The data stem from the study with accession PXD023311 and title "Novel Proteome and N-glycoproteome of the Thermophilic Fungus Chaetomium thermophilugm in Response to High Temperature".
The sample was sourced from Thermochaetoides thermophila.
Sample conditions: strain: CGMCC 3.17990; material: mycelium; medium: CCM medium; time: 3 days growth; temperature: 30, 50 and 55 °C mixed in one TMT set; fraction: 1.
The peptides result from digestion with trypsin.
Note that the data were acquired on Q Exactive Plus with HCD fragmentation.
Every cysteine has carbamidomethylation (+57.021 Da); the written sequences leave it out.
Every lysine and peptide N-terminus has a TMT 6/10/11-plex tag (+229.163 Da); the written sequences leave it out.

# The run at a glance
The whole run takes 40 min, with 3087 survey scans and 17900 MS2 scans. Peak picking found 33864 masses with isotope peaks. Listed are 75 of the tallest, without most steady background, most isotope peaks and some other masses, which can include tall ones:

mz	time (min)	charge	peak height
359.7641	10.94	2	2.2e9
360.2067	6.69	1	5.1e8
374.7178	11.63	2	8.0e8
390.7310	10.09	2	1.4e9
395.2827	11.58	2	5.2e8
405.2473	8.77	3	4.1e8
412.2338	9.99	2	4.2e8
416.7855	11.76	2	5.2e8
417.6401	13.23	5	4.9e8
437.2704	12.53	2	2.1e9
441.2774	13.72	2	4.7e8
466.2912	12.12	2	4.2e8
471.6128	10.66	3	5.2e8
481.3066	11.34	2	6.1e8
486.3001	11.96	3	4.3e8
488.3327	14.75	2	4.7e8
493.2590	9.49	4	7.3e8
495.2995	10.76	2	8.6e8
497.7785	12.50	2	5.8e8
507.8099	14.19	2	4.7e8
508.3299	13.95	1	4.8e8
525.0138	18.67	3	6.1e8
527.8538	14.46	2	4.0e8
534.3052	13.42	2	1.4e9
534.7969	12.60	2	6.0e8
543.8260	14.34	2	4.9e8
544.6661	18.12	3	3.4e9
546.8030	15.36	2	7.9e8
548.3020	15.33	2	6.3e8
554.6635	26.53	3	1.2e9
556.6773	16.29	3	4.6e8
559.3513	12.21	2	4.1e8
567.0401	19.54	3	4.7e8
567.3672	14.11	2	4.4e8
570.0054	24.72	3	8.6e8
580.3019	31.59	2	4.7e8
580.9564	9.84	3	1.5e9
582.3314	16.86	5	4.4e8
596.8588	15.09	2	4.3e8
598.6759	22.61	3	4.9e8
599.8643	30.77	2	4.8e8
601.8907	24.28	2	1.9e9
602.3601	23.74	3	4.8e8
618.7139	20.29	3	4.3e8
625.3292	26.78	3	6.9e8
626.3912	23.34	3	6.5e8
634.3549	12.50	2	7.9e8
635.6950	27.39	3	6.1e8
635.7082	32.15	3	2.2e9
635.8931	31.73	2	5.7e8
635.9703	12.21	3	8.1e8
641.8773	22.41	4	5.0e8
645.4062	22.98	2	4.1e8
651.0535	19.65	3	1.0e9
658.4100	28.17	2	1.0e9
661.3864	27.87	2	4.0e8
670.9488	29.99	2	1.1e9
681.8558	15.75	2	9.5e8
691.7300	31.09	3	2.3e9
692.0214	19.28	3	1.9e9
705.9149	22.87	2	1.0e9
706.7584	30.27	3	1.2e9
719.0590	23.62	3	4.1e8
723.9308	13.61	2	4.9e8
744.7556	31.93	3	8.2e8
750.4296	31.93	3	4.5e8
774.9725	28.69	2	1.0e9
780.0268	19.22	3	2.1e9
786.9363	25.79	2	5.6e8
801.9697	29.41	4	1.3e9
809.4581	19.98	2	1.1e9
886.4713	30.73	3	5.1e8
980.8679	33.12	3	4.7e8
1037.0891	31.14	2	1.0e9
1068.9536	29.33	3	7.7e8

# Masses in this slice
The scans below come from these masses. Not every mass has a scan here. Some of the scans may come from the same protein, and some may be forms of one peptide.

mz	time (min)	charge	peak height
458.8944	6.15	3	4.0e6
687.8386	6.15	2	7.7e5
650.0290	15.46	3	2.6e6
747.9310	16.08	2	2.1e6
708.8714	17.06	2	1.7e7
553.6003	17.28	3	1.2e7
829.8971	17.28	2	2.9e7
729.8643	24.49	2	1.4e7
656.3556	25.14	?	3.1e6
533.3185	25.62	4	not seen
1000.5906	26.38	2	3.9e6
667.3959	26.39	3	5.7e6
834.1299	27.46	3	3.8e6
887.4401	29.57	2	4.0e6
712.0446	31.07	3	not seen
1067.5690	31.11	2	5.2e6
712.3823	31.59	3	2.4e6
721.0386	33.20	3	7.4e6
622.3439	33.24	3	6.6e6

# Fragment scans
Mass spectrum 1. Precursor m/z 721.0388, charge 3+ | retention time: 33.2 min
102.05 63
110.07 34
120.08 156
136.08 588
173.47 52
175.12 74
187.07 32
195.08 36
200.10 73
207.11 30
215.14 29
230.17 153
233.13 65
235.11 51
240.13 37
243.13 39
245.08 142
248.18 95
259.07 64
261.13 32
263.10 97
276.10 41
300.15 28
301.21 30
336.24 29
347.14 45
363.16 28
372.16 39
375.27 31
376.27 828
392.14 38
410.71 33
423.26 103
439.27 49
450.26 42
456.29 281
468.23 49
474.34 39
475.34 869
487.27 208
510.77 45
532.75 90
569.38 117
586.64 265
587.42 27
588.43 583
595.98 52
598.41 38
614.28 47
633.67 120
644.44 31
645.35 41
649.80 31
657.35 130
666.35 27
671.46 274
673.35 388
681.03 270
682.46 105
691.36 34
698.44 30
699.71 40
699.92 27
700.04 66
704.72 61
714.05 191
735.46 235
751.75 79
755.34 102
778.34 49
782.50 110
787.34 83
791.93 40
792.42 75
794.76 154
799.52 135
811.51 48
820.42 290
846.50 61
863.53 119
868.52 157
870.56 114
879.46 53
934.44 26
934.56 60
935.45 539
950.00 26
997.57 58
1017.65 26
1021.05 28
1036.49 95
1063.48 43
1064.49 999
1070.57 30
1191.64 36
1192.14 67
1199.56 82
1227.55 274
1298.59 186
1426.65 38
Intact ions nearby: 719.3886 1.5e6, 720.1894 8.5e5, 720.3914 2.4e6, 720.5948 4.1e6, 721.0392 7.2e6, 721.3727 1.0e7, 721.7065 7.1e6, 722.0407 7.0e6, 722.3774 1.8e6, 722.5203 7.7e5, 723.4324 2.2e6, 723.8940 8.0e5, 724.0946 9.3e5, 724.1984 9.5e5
Labelled peaks:
y1 +K 376.27
y2 +V 475.34
y3 +L 588.43
y4 +M[Oxidation] 735.46
y5 +Q 863.53
y6 +A 934.56
b1 +A 301.21
b3 +GE 487.27
b4 +W 673.35
b5 +F 820.42
b6 +D 935.45
b7 +E 1064.49
b8 +Y 1227.55
b9 +A 1298.59
b10 +Q 1426.65
y4-CH4SO 671.46
y5-CH4SO 799.52
y5-NH3 846.50
y6-CH4SO 870.56
a4 645.35
a5 792.42
a7 1036.49
a8 1199.56
precursor-CH4SO^3+ 699.71
GE internal 187.07
AQ internal 200.10
YA-CO internal 207.11
M[Oxidation]L-CO internal 233.13
YA internal 235.11
DE internal 245.08
M[Oxidation]L internal 261.13
FD internal 263.10
QM[Oxidation] internal 276.10
AQM[Oxidation] internal 347.14
YAQ internal 363.16
FDE internal 392.14
imm. E 102.05
imm. F 120.08
imm. Y 136.08
cleaved tag 230.17
precursor-CH4SO^3+ isotope 700.04
Leading candidate: AGEWFDEYAQM[Oxidation]LVK
Match confidence: 0.99
Close rivals: nothing close

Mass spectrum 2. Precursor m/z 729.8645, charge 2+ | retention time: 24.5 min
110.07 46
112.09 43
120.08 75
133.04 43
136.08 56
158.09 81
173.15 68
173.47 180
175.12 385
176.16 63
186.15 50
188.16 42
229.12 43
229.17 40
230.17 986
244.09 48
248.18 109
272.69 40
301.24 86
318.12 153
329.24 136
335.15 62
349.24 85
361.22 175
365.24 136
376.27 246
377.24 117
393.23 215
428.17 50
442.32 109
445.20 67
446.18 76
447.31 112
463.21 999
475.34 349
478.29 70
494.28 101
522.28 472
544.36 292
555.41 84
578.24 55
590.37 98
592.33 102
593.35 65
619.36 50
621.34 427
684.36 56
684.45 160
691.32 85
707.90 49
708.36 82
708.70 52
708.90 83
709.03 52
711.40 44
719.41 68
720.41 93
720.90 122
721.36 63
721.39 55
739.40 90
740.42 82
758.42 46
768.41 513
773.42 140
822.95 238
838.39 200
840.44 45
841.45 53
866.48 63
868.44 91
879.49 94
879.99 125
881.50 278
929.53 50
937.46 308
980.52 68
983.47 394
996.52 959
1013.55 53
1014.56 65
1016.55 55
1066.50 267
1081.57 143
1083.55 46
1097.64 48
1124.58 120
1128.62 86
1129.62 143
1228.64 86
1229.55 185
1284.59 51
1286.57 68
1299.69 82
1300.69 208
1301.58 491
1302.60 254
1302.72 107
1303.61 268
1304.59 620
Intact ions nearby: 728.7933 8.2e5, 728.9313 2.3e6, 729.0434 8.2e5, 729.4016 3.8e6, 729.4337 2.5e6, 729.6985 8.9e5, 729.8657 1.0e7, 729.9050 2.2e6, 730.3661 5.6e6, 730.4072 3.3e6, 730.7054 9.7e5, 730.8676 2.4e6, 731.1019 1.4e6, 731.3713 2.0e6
Labelled peaks:
y1 +R 175.12
y2 +C 335.15
y3 +Q 463.21
y4 +D 578.24
y5 +L 691.32
y6 +F 838.39
y7 +V 937.46
y8 +E 1066.50
b1 +Y 393.23
b2 +E 522.28
b3 +V 621.34
b4 +F 768.41
b5 +L 881.50
b6 +D 996.52
b7 +Q 1124.58
y1-NH3 158.09
y2-NH3 318.12
y3-H2O 445.20
y3-NH3 446.18
a1 365.24
a2 494.28
a3 593.35
a4 740.42
precursor-NH3^2+ 721.36
imm. R-NH3 112.09
imm. F 120.08
imm. C(cam) 133.04
imm. Y 136.08
cleaved tag 230.17
Leading candidate: YEVFLDQCR
Match confidence: 0.99
Close rivals: nothing close

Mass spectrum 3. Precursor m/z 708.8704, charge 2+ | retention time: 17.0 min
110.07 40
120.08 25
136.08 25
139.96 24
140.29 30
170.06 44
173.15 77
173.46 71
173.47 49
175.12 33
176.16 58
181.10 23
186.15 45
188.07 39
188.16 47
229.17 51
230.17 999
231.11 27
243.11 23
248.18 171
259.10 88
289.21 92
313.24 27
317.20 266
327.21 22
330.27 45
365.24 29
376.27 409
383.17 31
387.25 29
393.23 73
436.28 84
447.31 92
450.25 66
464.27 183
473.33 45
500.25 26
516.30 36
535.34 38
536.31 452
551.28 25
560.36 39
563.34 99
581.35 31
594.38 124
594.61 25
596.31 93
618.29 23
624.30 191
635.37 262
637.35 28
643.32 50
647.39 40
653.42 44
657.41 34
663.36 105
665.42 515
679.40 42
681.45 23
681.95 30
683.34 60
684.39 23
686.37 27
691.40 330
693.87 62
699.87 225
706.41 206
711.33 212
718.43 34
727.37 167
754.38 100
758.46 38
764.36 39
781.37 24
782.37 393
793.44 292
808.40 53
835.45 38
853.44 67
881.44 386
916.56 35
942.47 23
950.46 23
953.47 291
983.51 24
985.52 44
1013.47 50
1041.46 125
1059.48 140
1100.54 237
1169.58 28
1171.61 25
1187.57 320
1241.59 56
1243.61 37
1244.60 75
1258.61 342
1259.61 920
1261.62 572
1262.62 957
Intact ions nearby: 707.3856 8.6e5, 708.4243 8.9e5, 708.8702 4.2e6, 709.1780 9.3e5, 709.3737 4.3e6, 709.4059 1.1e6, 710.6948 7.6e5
Labelled peaks:
y1 +K 376.27
y2 +C 536.31
y3 +V 635.37
y4 +A 706.41
y5 +S 793.44
y6 +C 953.47
y7 +F 1100.54
b1 +S 317.20
b2 +F 464.27
b3 +C 624.30
b4 +S 711.33
b5 +A 782.37
b6 +V 881.44
b7 +C 1041.46
b5-H2O 764.36
a1 289.21
a2 436.28
a3 596.31
a4 683.34
a5 754.38
a6 853.44
a7 1013.47
precursor-H2O^2+ 699.87
imm. F 120.08
cleaved tag 230.17
Leading candidate: SFCSAVCK
Match confidence: 0.99
Close rivals: nothing close

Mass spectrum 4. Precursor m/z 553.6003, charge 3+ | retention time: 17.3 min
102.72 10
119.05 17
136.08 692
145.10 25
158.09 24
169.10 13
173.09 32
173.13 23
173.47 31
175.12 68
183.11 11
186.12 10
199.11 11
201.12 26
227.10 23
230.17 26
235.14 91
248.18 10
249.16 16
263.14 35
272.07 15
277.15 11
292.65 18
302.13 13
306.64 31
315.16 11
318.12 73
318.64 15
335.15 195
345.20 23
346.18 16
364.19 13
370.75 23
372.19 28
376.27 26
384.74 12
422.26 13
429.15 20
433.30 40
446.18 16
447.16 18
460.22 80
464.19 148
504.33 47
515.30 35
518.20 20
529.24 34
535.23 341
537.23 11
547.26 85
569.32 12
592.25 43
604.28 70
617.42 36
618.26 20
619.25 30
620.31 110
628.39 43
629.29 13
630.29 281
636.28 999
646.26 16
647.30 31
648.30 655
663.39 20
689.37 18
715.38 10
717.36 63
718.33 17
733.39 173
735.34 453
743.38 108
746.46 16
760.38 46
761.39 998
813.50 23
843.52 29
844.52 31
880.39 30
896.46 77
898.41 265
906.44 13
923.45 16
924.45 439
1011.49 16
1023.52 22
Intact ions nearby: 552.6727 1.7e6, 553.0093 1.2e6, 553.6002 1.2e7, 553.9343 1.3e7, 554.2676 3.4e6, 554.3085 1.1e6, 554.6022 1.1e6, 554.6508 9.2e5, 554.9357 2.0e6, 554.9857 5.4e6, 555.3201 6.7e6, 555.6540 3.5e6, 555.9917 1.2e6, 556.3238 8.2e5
Labelled peaks:
y1 +R 175.12
y2 +C 335.15
y3 +E 464.19
y4 +A 535.23
y5 +T 636.28
y5^2+ 318.64
y6 +V 735.34
y7 +Y 898.41
y8 +L 1011.49
b1 +D 345.20
b2 +D 460.22
b3 +S 547.26
b4 +T 648.30
b5 +L 761.39
b6 +Y 924.45
b7 +V 1023.52
y1-NH3 158.09
y2-NH3 318.12
y3-H2O 446.18
y3-NH3 447.16
y4-NH3 518.20
y5-H2O 618.26
y5-NH3 619.25
y7-H2O 880.39
b3-H2O 529.24
b4-H2O 630.29
b5-H2O 743.38
b6-H2O 906.44
a4 620.31
a5 733.39
a6 896.46
TA-CO internal 145.10
TA internal 173.09
VT-CO internal 173.13
VT-H2O internal 183.11
VT internal 201.12
YV-CO internal 235.14
LY-CO internal 249.16
YV internal 263.14
LY internal 277.15
TAE internal 302.13
YVT-H2O internal 346.18
YVT internal 364.19
imm. Y 136.08
cleaved tag 230.17
Leading candidate: DDSTLYVTAECR
Match confidence: 0.99
Close rivals: nothing close

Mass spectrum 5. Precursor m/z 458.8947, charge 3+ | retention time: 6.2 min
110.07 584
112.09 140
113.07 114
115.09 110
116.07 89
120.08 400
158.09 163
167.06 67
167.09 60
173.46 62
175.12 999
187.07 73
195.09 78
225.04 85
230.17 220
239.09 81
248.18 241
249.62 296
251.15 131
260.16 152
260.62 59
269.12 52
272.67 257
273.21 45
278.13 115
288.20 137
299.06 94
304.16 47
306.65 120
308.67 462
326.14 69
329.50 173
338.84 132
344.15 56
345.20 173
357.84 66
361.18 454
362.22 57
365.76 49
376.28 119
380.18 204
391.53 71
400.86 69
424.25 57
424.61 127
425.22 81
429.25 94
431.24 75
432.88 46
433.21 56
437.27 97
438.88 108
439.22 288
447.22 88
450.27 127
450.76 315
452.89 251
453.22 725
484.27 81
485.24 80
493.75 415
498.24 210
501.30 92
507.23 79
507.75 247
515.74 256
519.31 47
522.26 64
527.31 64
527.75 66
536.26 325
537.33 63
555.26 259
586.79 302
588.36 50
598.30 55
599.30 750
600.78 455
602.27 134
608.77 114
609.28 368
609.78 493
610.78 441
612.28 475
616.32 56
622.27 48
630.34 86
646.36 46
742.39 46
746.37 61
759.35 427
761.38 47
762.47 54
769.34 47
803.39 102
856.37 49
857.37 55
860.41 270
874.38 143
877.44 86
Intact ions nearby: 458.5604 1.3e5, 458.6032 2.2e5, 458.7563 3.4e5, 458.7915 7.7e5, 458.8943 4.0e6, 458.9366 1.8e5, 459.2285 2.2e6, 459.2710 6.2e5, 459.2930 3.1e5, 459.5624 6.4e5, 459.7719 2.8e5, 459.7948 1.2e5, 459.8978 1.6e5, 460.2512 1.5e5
Labelled peaks:
y1 +R 175.12
y2 +E 304.16
y3 +G 361.18
y4 +H 498.24
y4^2+ 249.62
y5 +G 555.26
y5^2+ 278.13
y6 +G 612.28
y6^2+ 306.65
y7 +F 759.35
y7^2+ 380.18
y8 +D 874.38
y9^2+ +R 515.74
b1 +D 345.20
b2 +R 501.30
b2^2+ 251.15
b3 +D 616.32
b3^2+ 308.67
b6 +FGG 877.44
b6^2+ 439.22
b7^2+ +H 507.75
b8^2+ +G 536.26
b9^2+ +E 600.78
y1-NH3 158.09
y3-NH3 344.15
y8-H2O 856.37
y9-NH3^2+ 507.23
b2-NH3 484.27
b3-NH3 599.30
b4-NH3 746.37
b5-NH3 803.39
b6-NH3 860.41
b8-NH3^2+ 527.75
precursor-H2O^3+ 452.89
precursor-NH3^3+ 453.22
GH-CO internal 167.09
GE internal 187.07
GH internal 195.09
imm. H 110.07
imm. R-NH3 112.09
imm. F 120.08
cleaved tag 230.17
Leading candidate: DRDFGGHGER
Match confidence: 0.99
Close rivals: nothing close

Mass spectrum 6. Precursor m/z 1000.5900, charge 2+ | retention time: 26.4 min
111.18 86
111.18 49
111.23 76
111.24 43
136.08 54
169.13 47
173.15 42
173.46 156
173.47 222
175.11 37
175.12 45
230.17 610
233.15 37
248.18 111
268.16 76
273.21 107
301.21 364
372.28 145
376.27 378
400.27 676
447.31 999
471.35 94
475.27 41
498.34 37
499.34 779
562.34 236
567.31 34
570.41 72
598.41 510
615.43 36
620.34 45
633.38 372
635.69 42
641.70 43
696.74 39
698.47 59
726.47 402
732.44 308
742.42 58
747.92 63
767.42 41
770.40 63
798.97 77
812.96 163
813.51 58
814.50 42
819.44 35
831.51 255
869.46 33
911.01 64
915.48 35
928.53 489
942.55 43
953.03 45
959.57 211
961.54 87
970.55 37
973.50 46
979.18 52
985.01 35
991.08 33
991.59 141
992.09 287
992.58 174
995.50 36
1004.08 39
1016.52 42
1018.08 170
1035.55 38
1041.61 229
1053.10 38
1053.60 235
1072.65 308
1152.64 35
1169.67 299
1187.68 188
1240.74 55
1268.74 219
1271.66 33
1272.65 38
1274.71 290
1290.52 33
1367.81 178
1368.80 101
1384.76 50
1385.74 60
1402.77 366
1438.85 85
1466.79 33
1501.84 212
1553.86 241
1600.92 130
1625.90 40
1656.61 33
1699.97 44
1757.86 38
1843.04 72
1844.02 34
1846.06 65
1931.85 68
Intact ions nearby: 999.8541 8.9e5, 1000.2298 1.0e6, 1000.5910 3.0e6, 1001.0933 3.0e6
Labelled peaks:
y1 +K 376.27
y2 +A 447.31
y3 +D 562.34
y4 +A 633.38
y5 +V 732.44
y6 +V 831.51
y7 +Q 959.57
y8 +L 1072.65
y9 +D 1187.68
y10 +S 1274.71
y11 +Q 1402.77
y12 +V 1501.84
y13 +V 1600.92
y14 +V 1699.97
b1 +A 301.21
b2 +V 400.27
b3 +V 499.34
b4 +V 598.41
b5 +Q 726.47
b7 +SD 928.53
b8 +L 1041.61
b9 +Q 1169.67
b10 +V 1268.74
b11 +V 1367.81
b12 +A 1438.85
b13 +D 1553.86
y7-NH3 942.55
y11-H2O 1384.76
y11-NH3 1385.74
y12-H2O^2+ 742.42
b9-NH3 1152.64
a1 273.21
a2 372.28
a3 471.35
a4 570.41
a5 698.47
a10 1240.74
precursor-H2O^2+ 991.59
cleaved tag 230.17
precursor-H2O^2+ isotope 992.09
Leading candidate: AVVVQSDLQVVADAK
Match confidence: 0.99
Close rivals: nothing close

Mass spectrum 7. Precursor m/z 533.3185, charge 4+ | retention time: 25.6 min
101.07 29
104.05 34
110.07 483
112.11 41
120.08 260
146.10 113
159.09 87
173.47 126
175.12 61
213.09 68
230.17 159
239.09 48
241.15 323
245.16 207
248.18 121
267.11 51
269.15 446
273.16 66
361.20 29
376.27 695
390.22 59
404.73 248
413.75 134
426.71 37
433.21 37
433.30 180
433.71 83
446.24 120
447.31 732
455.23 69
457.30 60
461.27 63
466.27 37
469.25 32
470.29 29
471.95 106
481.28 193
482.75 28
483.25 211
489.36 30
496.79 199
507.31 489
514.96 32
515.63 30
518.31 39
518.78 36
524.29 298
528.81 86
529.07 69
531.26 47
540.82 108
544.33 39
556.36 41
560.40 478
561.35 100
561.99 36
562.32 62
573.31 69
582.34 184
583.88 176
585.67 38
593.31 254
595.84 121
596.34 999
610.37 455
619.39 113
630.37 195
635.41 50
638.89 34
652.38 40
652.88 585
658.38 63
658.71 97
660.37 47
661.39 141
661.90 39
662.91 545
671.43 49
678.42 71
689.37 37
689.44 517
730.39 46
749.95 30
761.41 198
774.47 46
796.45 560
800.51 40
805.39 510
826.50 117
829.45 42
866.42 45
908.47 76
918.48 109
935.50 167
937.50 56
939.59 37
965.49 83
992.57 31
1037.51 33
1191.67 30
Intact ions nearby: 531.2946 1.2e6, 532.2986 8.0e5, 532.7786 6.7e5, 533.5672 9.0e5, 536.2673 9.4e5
Labelled peaks: none made
Leading candidate: no confident match

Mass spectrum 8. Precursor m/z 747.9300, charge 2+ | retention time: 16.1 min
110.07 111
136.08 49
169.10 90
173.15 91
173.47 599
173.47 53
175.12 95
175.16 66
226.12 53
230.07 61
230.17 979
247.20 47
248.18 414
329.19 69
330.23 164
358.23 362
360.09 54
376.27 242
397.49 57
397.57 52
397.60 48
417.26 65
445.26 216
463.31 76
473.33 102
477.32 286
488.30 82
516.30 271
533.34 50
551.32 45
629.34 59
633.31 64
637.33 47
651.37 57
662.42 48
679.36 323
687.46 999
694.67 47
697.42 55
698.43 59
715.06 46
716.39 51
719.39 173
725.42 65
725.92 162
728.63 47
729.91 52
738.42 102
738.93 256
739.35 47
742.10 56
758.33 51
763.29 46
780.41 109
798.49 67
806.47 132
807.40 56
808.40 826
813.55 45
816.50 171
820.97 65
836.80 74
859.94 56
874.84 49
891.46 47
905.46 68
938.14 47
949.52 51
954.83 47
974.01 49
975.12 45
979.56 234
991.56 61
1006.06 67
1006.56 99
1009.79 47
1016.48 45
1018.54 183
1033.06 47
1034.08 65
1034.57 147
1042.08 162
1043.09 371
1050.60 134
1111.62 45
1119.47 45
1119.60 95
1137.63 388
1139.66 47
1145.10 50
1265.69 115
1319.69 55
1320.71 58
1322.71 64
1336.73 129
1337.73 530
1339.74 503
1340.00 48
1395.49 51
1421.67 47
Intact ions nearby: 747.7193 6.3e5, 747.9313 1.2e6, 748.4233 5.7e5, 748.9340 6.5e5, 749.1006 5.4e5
Labelled peaks:
y1 +K 376.27
y2 +T 477.32
y4 +PI 687.46
y5 +E 816.50
y6 +Y 979.56
y7 +A 1050.60
y8 +S 1137.63
b1 +Q 358.23
b2 +S 445.26
b3 +A 516.30
b4 +Y 679.36
b5 +E 808.40
b6 +P 905.46
b7 +I 1018.54
y5-H2O 798.49
a1 330.23
a2 417.26
a3 488.30
a5 780.41
precursor-H2O^2+ 738.93
imm. Y 136.08
cleaved tag 230.17
Leading candidate: QSAYEPITK
Match confidence: 0.99
Close rivals: nothing close

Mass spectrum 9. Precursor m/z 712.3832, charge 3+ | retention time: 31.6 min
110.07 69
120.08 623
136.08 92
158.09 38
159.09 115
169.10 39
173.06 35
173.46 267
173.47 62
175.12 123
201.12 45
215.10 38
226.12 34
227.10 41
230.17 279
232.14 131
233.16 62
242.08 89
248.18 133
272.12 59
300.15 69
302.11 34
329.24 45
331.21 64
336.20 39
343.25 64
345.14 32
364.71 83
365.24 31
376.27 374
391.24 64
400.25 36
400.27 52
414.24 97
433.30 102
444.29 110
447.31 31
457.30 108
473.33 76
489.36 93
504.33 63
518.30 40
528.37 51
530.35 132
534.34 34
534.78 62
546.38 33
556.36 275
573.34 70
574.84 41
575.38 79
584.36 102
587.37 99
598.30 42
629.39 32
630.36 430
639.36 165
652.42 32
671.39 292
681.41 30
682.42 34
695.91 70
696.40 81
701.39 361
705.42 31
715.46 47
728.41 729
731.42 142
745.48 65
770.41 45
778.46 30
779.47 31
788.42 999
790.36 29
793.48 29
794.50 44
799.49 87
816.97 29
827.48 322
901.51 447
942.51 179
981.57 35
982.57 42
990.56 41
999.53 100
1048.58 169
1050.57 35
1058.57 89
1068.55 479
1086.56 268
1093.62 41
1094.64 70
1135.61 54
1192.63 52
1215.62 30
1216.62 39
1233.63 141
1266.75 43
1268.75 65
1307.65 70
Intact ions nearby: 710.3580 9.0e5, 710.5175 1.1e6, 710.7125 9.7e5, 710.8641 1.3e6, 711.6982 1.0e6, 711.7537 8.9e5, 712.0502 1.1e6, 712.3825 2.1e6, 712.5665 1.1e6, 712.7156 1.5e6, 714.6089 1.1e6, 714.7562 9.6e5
Labelled peaks:
y1 +R 175.12
y2 +G 232.14
y3 +V 331.21
y4 +L 444.29
y5 +E 573.34
y6 +G 630.36
y7 +A 701.39
y8 +S 788.42
y9 +L 901.51
y10 +F 1048.58
y11 +S 1135.61
y12 +G 1192.63
y13 +N[Deamidated] 1307.65
b1 +I 343.25
b2 +G 400.27
b3 +G 457.30
b4 +V 556.36
b5 +D 671.39
b6 +G 728.41
b7 +V 827.48
b8 +N[Deamidated] 942.51
b9 +G 999.53
b10 +S 1086.56
b11 +F 1233.63
y1-NH3 158.09
y8-H2O 770.41
b10-H2O 1068.55
b11-H2O 1215.62
a4 528.37
a7 799.49
a10 1058.57
DG internal 173.06
LS internal 201.12
VD internal 215.10
GVD internal 272.12
GEL internal 300.15
SAGE internal 345.14
imm. F 120.08
cleaved tag 230.17
b11-H2O isotope 1216.62
Leading candidate: IGGVDGVN[Deamidated]GSFLSAGELVGR isolated at M+1
Match confidence: 0.90
Close rivals: nothing close

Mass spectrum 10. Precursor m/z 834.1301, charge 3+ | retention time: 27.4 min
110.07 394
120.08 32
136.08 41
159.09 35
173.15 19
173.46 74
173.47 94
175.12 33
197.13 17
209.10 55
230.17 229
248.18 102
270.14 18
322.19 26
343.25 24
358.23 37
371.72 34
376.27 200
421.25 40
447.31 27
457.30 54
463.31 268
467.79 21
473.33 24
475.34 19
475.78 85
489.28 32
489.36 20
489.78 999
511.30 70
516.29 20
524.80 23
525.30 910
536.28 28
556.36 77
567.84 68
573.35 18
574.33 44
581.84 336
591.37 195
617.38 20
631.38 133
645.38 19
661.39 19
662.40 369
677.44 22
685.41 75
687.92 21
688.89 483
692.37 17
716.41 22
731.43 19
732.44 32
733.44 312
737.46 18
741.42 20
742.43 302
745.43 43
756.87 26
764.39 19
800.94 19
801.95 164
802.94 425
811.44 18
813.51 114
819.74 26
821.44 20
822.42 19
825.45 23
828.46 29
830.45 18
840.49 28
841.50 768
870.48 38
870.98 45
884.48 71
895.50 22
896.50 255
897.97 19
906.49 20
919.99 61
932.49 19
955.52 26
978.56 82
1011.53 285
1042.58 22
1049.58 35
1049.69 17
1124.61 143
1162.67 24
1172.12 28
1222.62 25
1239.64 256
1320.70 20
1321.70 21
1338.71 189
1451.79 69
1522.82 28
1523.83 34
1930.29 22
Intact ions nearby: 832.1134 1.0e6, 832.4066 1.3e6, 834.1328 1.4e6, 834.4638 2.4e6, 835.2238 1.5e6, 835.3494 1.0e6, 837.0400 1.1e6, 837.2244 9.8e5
Labelled peaks:
y1 +K 376.27
y2 +S 463.31
y3 +Q 591.37
y4 +A 662.40
y5 +A 733.44
y6 +Y 896.50
y7 +D 1011.53
y8 +L 1124.61
y9 +D 1239.64
y10 +V 1338.71
y11 +I 1451.79
y12 +A 1522.82
y13^2+ +H 830.45
b1 +Q 358.23
b2 +V 457.30
b3 +V 556.36
b4 +E 685.41
b5 +G 742.43
b6 +V 841.50
b7 +H 978.56
b7^2+ 489.78
b8^2+ +A 525.30
b9 +I 1162.67
b9^2+ 581.84
b10^2+ +V 631.38
b11^2+ +D 688.89
b12^2+ +L 745.43
b13^2+ +D 802.94
b14^2+ +Y 884.48
b15^2+ +A 919.99
b16^2+ +A 955.52
y3-H2O 573.35
y3-NH3 574.33
y4-NH3 645.38
y5-NH3 716.41
y10-H2O 1320.70
y13-H2O^2+ 821.44
y14-H2O^2+ 870.98
b8-H2O^2+ 516.29
a6 813.51
precursor-NH3^3+ 828.46
HA internal 209.10
HAI internal 322.19
VHAI internal 421.25
imm. H 110.07
imm. Y 136.08
cleaved tag 230.17
y10-H2O isotope 1321.70
y12 isotope 1523.83
Leading candidate: QVVEGVHAIVDLDYAAQSK
Match confidence: 0.99
Close rivals: nothing close

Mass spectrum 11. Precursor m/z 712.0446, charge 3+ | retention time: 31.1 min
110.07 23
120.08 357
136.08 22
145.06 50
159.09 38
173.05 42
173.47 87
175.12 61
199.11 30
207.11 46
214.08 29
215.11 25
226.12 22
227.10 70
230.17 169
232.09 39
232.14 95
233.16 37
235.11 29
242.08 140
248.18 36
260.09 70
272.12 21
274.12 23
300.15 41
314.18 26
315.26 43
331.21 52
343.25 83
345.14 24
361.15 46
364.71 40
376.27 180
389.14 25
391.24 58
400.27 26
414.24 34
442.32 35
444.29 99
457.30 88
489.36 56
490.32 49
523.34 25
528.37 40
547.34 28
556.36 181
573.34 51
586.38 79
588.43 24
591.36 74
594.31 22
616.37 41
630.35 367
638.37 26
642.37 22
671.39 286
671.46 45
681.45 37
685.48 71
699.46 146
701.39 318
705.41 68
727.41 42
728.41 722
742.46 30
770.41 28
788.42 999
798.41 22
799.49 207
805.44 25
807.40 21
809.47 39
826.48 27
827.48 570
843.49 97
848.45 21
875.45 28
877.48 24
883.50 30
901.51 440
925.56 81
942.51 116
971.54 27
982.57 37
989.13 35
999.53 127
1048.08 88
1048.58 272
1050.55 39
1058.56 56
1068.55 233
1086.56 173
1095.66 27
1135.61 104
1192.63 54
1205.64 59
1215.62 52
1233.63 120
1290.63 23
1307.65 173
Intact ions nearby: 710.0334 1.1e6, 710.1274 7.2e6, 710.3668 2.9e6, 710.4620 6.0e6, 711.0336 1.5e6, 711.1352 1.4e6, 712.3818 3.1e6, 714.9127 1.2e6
Labelled peaks:
y1 +R 175.12
y2 +G 232.14
y3 +V 331.21
y4 +L 444.29
y5 +E 573.34
y6 +G 630.35
y7 +A 701.39
y8 +S 788.42
y9 +L 901.51
y10 +F 1048.58
y11 +S 1135.61
y12 +G 1192.63
y13 +N[Deamidated] 1307.65
b1 +I 343.25
b2 +G 400.27
b3 +G 457.30
b4 +V 556.36
b5 +D 671.39
b6 +G 728.41
b7 +V 827.48
b8 +N[Deamidated] 942.51
b9 +G 999.53
b10 +S 1086.56
b11 +F 1233.63
y2-NH3 215.11
y3-NH3 314.18
y8-H2O 770.41
y9-H2O 883.50
y13-NH3 1290.63
b7-H2O 809.47
b10-H2O 1068.55
b11-H2O 1215.62
a1 315.26
a4 528.37
a7 799.49
a9 971.54
a10 1058.56
a11 1205.64
GS internal 145.06
DG internal 173.05
SF-CO internal 207.11
SF internal 235.11
N[Deamidated]GS-H2O internal 242.08
N[Deamidated]GS internal 260.09
GVD internal 272.12
GEL internal 300.15
SAGE internal 345.14
imm. F 120.08
cleaved tag 230.17
Leading candidate: IGGVDGVN[Deamidated]GSFLSAGELVGR
Match confidence: 0.99
Close rivals: nothing close

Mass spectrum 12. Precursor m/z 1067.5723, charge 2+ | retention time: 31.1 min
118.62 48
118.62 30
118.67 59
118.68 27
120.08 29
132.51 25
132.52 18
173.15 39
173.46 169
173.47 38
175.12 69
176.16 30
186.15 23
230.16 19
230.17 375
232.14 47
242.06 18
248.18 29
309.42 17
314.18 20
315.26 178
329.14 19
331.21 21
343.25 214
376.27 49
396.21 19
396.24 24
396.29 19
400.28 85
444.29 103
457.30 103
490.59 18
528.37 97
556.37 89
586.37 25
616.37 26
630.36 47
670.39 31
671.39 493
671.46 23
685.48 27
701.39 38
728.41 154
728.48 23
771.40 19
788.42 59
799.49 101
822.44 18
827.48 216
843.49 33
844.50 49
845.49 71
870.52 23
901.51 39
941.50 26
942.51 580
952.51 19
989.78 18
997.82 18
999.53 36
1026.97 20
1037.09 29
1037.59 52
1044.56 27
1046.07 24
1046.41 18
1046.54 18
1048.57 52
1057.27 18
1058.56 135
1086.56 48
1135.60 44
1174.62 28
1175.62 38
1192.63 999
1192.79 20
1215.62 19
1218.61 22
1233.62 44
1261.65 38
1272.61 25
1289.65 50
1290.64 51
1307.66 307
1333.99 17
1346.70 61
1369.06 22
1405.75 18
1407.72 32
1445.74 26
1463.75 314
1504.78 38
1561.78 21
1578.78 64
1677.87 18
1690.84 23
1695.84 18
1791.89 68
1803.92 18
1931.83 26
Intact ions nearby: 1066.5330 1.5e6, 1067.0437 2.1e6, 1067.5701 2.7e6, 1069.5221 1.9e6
Same neutral mass as scan 11, in a different charge state and at about the same time. Recurring here: scan 11's y6, y7, y8, y9, y10, y11, y12 and y13.
Labelled peaks:
y1 +R 175.12
y2 +G 232.14
y3 +V 331.21
y4 +L 444.29
y6 +GE 630.36
y7 +A 701.39
y8 +S 788.42
y9 +L 901.51
y10 +F 1048.57
y11 +S 1135.60
y12 +G 1192.63
y13 +N[Deamidated] 1307.66
y15 +GV 1463.75
y16 +D 1578.78
y19 +GGV 1791.89
b1 +I 343.25
b2 +G 400.28
b3 +G 457.30
b4 +V 556.37
b5 +D 671.39
b6 +G 728.41
b7 +V 827.48
b8 +N[Deamidated] 942.51
b9 +G 999.53
b10 +S 1086.56
b11 +F 1233.62
b12 +L 1346.70
b14 +SA 1504.78
b16 +GE 1690.84
b17 +L 1803.92
y3-NH3 314.18
y8-NH3 771.40
y12-H2O 1174.62
y12-NH3 1175.62
y13-H2O 1289.65
y13-NH3 1290.64
y15-H2O 1445.74
b11-H2O 1215.62
a1 315.26
a4 528.37
a7 799.49
precursor-H2O^2+ 1058.56
GGVD internal 329.14
imm. F 120.08
cleaved tag 230.17
Leading candidate: IGGVDGVN[Deamidated]GSFLSAGELVGR
Match confidence: 0.99
Close rivals: nothing close

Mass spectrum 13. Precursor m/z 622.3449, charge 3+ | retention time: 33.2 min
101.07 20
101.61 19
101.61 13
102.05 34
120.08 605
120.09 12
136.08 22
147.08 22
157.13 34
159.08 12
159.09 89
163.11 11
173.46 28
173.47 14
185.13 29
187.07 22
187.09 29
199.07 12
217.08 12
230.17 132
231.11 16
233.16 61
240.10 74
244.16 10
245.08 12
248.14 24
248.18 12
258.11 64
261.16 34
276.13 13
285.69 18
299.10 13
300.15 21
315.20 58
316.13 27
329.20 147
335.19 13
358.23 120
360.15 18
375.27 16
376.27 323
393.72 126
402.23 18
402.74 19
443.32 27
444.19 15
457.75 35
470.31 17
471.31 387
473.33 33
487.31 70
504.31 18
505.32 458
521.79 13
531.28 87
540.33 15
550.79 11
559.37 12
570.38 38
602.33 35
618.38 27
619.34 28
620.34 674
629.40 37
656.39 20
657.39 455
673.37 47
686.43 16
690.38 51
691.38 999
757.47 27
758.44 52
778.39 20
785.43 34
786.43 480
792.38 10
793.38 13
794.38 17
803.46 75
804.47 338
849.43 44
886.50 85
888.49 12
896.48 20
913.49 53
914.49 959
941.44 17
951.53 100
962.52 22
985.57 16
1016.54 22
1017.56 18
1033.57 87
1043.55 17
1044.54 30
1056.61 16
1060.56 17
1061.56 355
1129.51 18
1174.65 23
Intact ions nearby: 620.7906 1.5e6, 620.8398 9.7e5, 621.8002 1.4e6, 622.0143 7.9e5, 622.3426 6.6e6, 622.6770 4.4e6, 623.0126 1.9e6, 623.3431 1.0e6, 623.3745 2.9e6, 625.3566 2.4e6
Labelled peaks:
y1 +K 376.27
y2 +E 505.32
y3 +D 620.34
y4 +A 691.38
y5 +L 804.47
y5^2+ 402.74
y6 +F 951.53
b1 +Q 358.23
b2 +L 471.31
b3 +W 657.39
b4 +E 786.43
b5 +Q 914.49
b6 +F 1061.56
b7 +L 1174.65
y2-H2O 487.31
y2-H2O^2+ 244.16
y3-H2O 602.33
y4-H2O 673.37
b5-H2O 896.48
b6-H2O 1043.55
b6-NH3 1044.54
a2 443.32
a3 629.40
a4 758.44
a5 886.50
a6 1033.57
LA-CO internal 157.13
AD-CO internal 159.08
LA internal 185.13
AD internal 187.07
DE-CO internal 217.08
FL-CO internal 233.16
EQ-H2O internal 240.10
DE internal 245.08
QF-CO internal 248.14
EQ internal 258.11
FL internal 261.16
QF internal 276.13
LAD internal 300.15
WE internal 316.13
WEQ internal 444.19
imm. Q 101.07
imm. E 102.05
imm. F 120.08
imm. W 159.09
cleaved tag 230.17
Leading candidate: QLWEQFLADEK
Match confidence: 0.99
Close rivals: nothing close

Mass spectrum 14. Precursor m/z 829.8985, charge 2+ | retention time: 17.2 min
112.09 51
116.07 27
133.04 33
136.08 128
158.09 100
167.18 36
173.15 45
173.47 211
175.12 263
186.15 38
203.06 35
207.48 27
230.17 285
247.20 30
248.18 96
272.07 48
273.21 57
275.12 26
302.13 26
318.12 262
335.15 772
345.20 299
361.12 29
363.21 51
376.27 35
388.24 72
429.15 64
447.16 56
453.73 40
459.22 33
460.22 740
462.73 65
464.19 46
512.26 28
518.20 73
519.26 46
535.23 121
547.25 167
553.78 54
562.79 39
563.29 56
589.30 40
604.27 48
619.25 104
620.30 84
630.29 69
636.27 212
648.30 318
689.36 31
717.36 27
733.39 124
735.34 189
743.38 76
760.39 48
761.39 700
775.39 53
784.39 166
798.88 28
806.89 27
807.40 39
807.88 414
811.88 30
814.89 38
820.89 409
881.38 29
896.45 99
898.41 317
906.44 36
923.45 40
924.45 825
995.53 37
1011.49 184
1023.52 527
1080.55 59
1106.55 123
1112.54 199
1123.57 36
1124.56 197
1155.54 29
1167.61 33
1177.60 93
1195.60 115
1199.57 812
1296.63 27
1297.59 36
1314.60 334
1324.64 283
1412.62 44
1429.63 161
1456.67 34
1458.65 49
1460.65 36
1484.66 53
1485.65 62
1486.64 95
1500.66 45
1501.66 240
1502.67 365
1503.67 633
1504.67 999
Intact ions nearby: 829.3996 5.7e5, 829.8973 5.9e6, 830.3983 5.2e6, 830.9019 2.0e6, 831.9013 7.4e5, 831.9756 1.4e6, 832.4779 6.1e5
Same neutral mass as scan 4, at another charge and at about the same time. Recurring here: that scan's y1, y2, y3, y4, y5, y6, y7 and y8.
Labelled peaks:
y1 +R 175.12
y2 +C 335.15
y3 +E 464.19
y4 +A 535.23
y5 +T 636.27
y6 +V 735.34
y7 +Y 898.41
y8 +L 1011.49
y9 +T 1112.54
y10 +S 1199.57
y11 +D 1314.60
b1 +D 345.20
b2 +D 460.22
b3 +S 547.25
b4 +T 648.30
b5 +L 761.39
b6 +Y 924.45
b7 +V 1023.52
b8 +T 1124.56
b9 +A 1195.60
b10 +E 1324.64
y1-NH3 158.09
y2-NH3 318.12
y3-NH3 447.16
y4-NH3 518.20
y5-NH3 619.25
y7-NH3 881.38
b4-H2O 630.29
b5-H2O 743.38
b6-H2O 906.44
b8-H2O 1106.55
b9-H2O 1177.60
a3 519.26
a4 620.30
a5 733.39
a6 896.45
a7 995.53
a9 1167.61
precursor-H2O^2+ 820.89
TAE internal 302.13
AEC internal 361.12
imm. R-NH3 112.09
imm. C(cam) 133.04
imm. Y 136.08
cleaved tag 230.17
Leading candidate: DDSTLYVTAECR
Match confidence: 0.99
Close rivals: nothing close

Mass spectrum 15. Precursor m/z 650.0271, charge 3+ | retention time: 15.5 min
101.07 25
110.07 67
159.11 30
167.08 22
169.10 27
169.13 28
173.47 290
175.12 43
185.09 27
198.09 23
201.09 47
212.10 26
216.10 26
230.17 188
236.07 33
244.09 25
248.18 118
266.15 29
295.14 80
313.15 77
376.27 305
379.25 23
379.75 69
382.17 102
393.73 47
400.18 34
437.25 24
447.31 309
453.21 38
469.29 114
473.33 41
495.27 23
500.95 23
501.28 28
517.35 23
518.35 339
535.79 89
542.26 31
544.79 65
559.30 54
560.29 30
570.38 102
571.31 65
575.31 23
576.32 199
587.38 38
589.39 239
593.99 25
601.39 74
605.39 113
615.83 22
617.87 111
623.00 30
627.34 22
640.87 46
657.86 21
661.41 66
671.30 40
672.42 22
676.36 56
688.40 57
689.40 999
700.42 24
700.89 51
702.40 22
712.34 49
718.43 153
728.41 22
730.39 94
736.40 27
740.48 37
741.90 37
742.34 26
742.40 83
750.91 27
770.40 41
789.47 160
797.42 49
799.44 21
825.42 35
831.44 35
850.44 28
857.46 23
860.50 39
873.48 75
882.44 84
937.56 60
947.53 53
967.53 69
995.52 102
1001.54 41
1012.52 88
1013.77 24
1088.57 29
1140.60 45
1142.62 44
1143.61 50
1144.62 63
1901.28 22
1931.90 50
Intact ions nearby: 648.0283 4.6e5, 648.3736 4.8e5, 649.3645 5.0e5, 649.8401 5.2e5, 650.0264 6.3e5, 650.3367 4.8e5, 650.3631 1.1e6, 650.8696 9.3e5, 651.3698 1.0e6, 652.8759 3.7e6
Labelled peaks:
y1 +K 376.27
y2 +A 447.31
y3 +A 518.35
y4 +A 589.39
y5 +E 718.43
y6 +A 789.47
y7 +A 860.50
y8 +S 947.53
b4 576.32
b5 +L 689.40
b7 +PS 873.48
b8 +Q 1001.54
b9 +S 1088.57
y5-H2O 700.42
y10-H2O 1144.62
a5 661.41
PS-H2O internal 167.08
PS internal 185.09
SQ-H2O internal 198.09
AE internal 201.09
SQ internal 216.10
PSQ-H2O internal 295.14
PSQ internal 313.15
PSQS internal 400.18
PSQSAA internal 542.26
imm. Q 101.07
cleaved tag 230.17
Leading candidate: TSSALPSQSAAEAAAK
Match confidence: 0.99
Close rivals: nothing close

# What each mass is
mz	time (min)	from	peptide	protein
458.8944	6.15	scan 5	DRDFGGHGER	Putative RNA-binding protein (G0S271)
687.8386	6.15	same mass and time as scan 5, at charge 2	DRDFGGHGER	Putative RNA-binding protein (G0S271)
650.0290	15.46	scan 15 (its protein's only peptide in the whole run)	TSSALPSQSAAEAAAK	Methyltransferase type 11 domain-containing protein (G0S016) (rests on one peptide)
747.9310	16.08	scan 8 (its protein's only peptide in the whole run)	QSAYEPITK	Uncharacterized protein (G0S6X1) (rests on one peptide)
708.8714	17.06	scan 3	SFCSAVCK	Uncharacterized protein (G0S023)
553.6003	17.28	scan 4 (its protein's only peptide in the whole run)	DDSTLYVTAECR	Chromatin modification-related protein EAF6 (G0SCB7) (rests on one peptide)
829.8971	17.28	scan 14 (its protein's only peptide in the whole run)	DDSTLYVTAECR	Chromatin modification-related protein EAF6 (G0SCB7) (rests on one peptide)
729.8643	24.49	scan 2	YEVFLDQCR	Uncharacterized protein (G0S023)
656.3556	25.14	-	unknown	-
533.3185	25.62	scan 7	unknown	-
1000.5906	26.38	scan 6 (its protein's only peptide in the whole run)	AVVVQSDLQVVADAK	Xylulose kinase (G0S4E8) (rests on one peptide)
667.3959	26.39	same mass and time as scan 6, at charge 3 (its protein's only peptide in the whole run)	AVVVQSDLQVVADAK	Xylulose kinase (G0S4E8) (rests on one peptide)
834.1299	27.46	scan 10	QVVEGVHAIVDLDYAAQSK	Putative RNA-binding protein (G0S271)
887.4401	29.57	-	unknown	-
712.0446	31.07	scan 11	IGGVDGVN[Deamidated]GSFLSAGELVGR	Uncharacterized protein (G0S023)
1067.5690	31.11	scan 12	IGGVDGVN[Deamidated]GSFLSAGELVGR	Uncharacterized protein (G0S023)
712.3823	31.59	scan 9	IGGVDGVN[Deamidated]GSFLSAGELVGR isolated at M+1	Uncharacterized protein (G0S023)
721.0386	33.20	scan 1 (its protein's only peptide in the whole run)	AGEWFDEYAQM[Oxidation]LVK	Glucanase (G0SAE6) (rests on one peptide)
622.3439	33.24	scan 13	QLWEQFLADEK	Putative RNA-binding protein (G0S271)

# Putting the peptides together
- Scans 2, 3, 9, 11 and 12: 3 peptides of Uncharacterized protein (CTHT_0008470, G0S023, Chaetomium thermophilum). These scans cover residues 208-215, 251-270 and 580-588 of its 609 residues.
- Scans 5, 10 and 13: 3 peptides of Putative RNA-binding protein (CTHT_0016200, G0S271, Chaetomium thermophilum). These scans cover residues 551-561, 699-708 and 799-817 of its 1028 residues.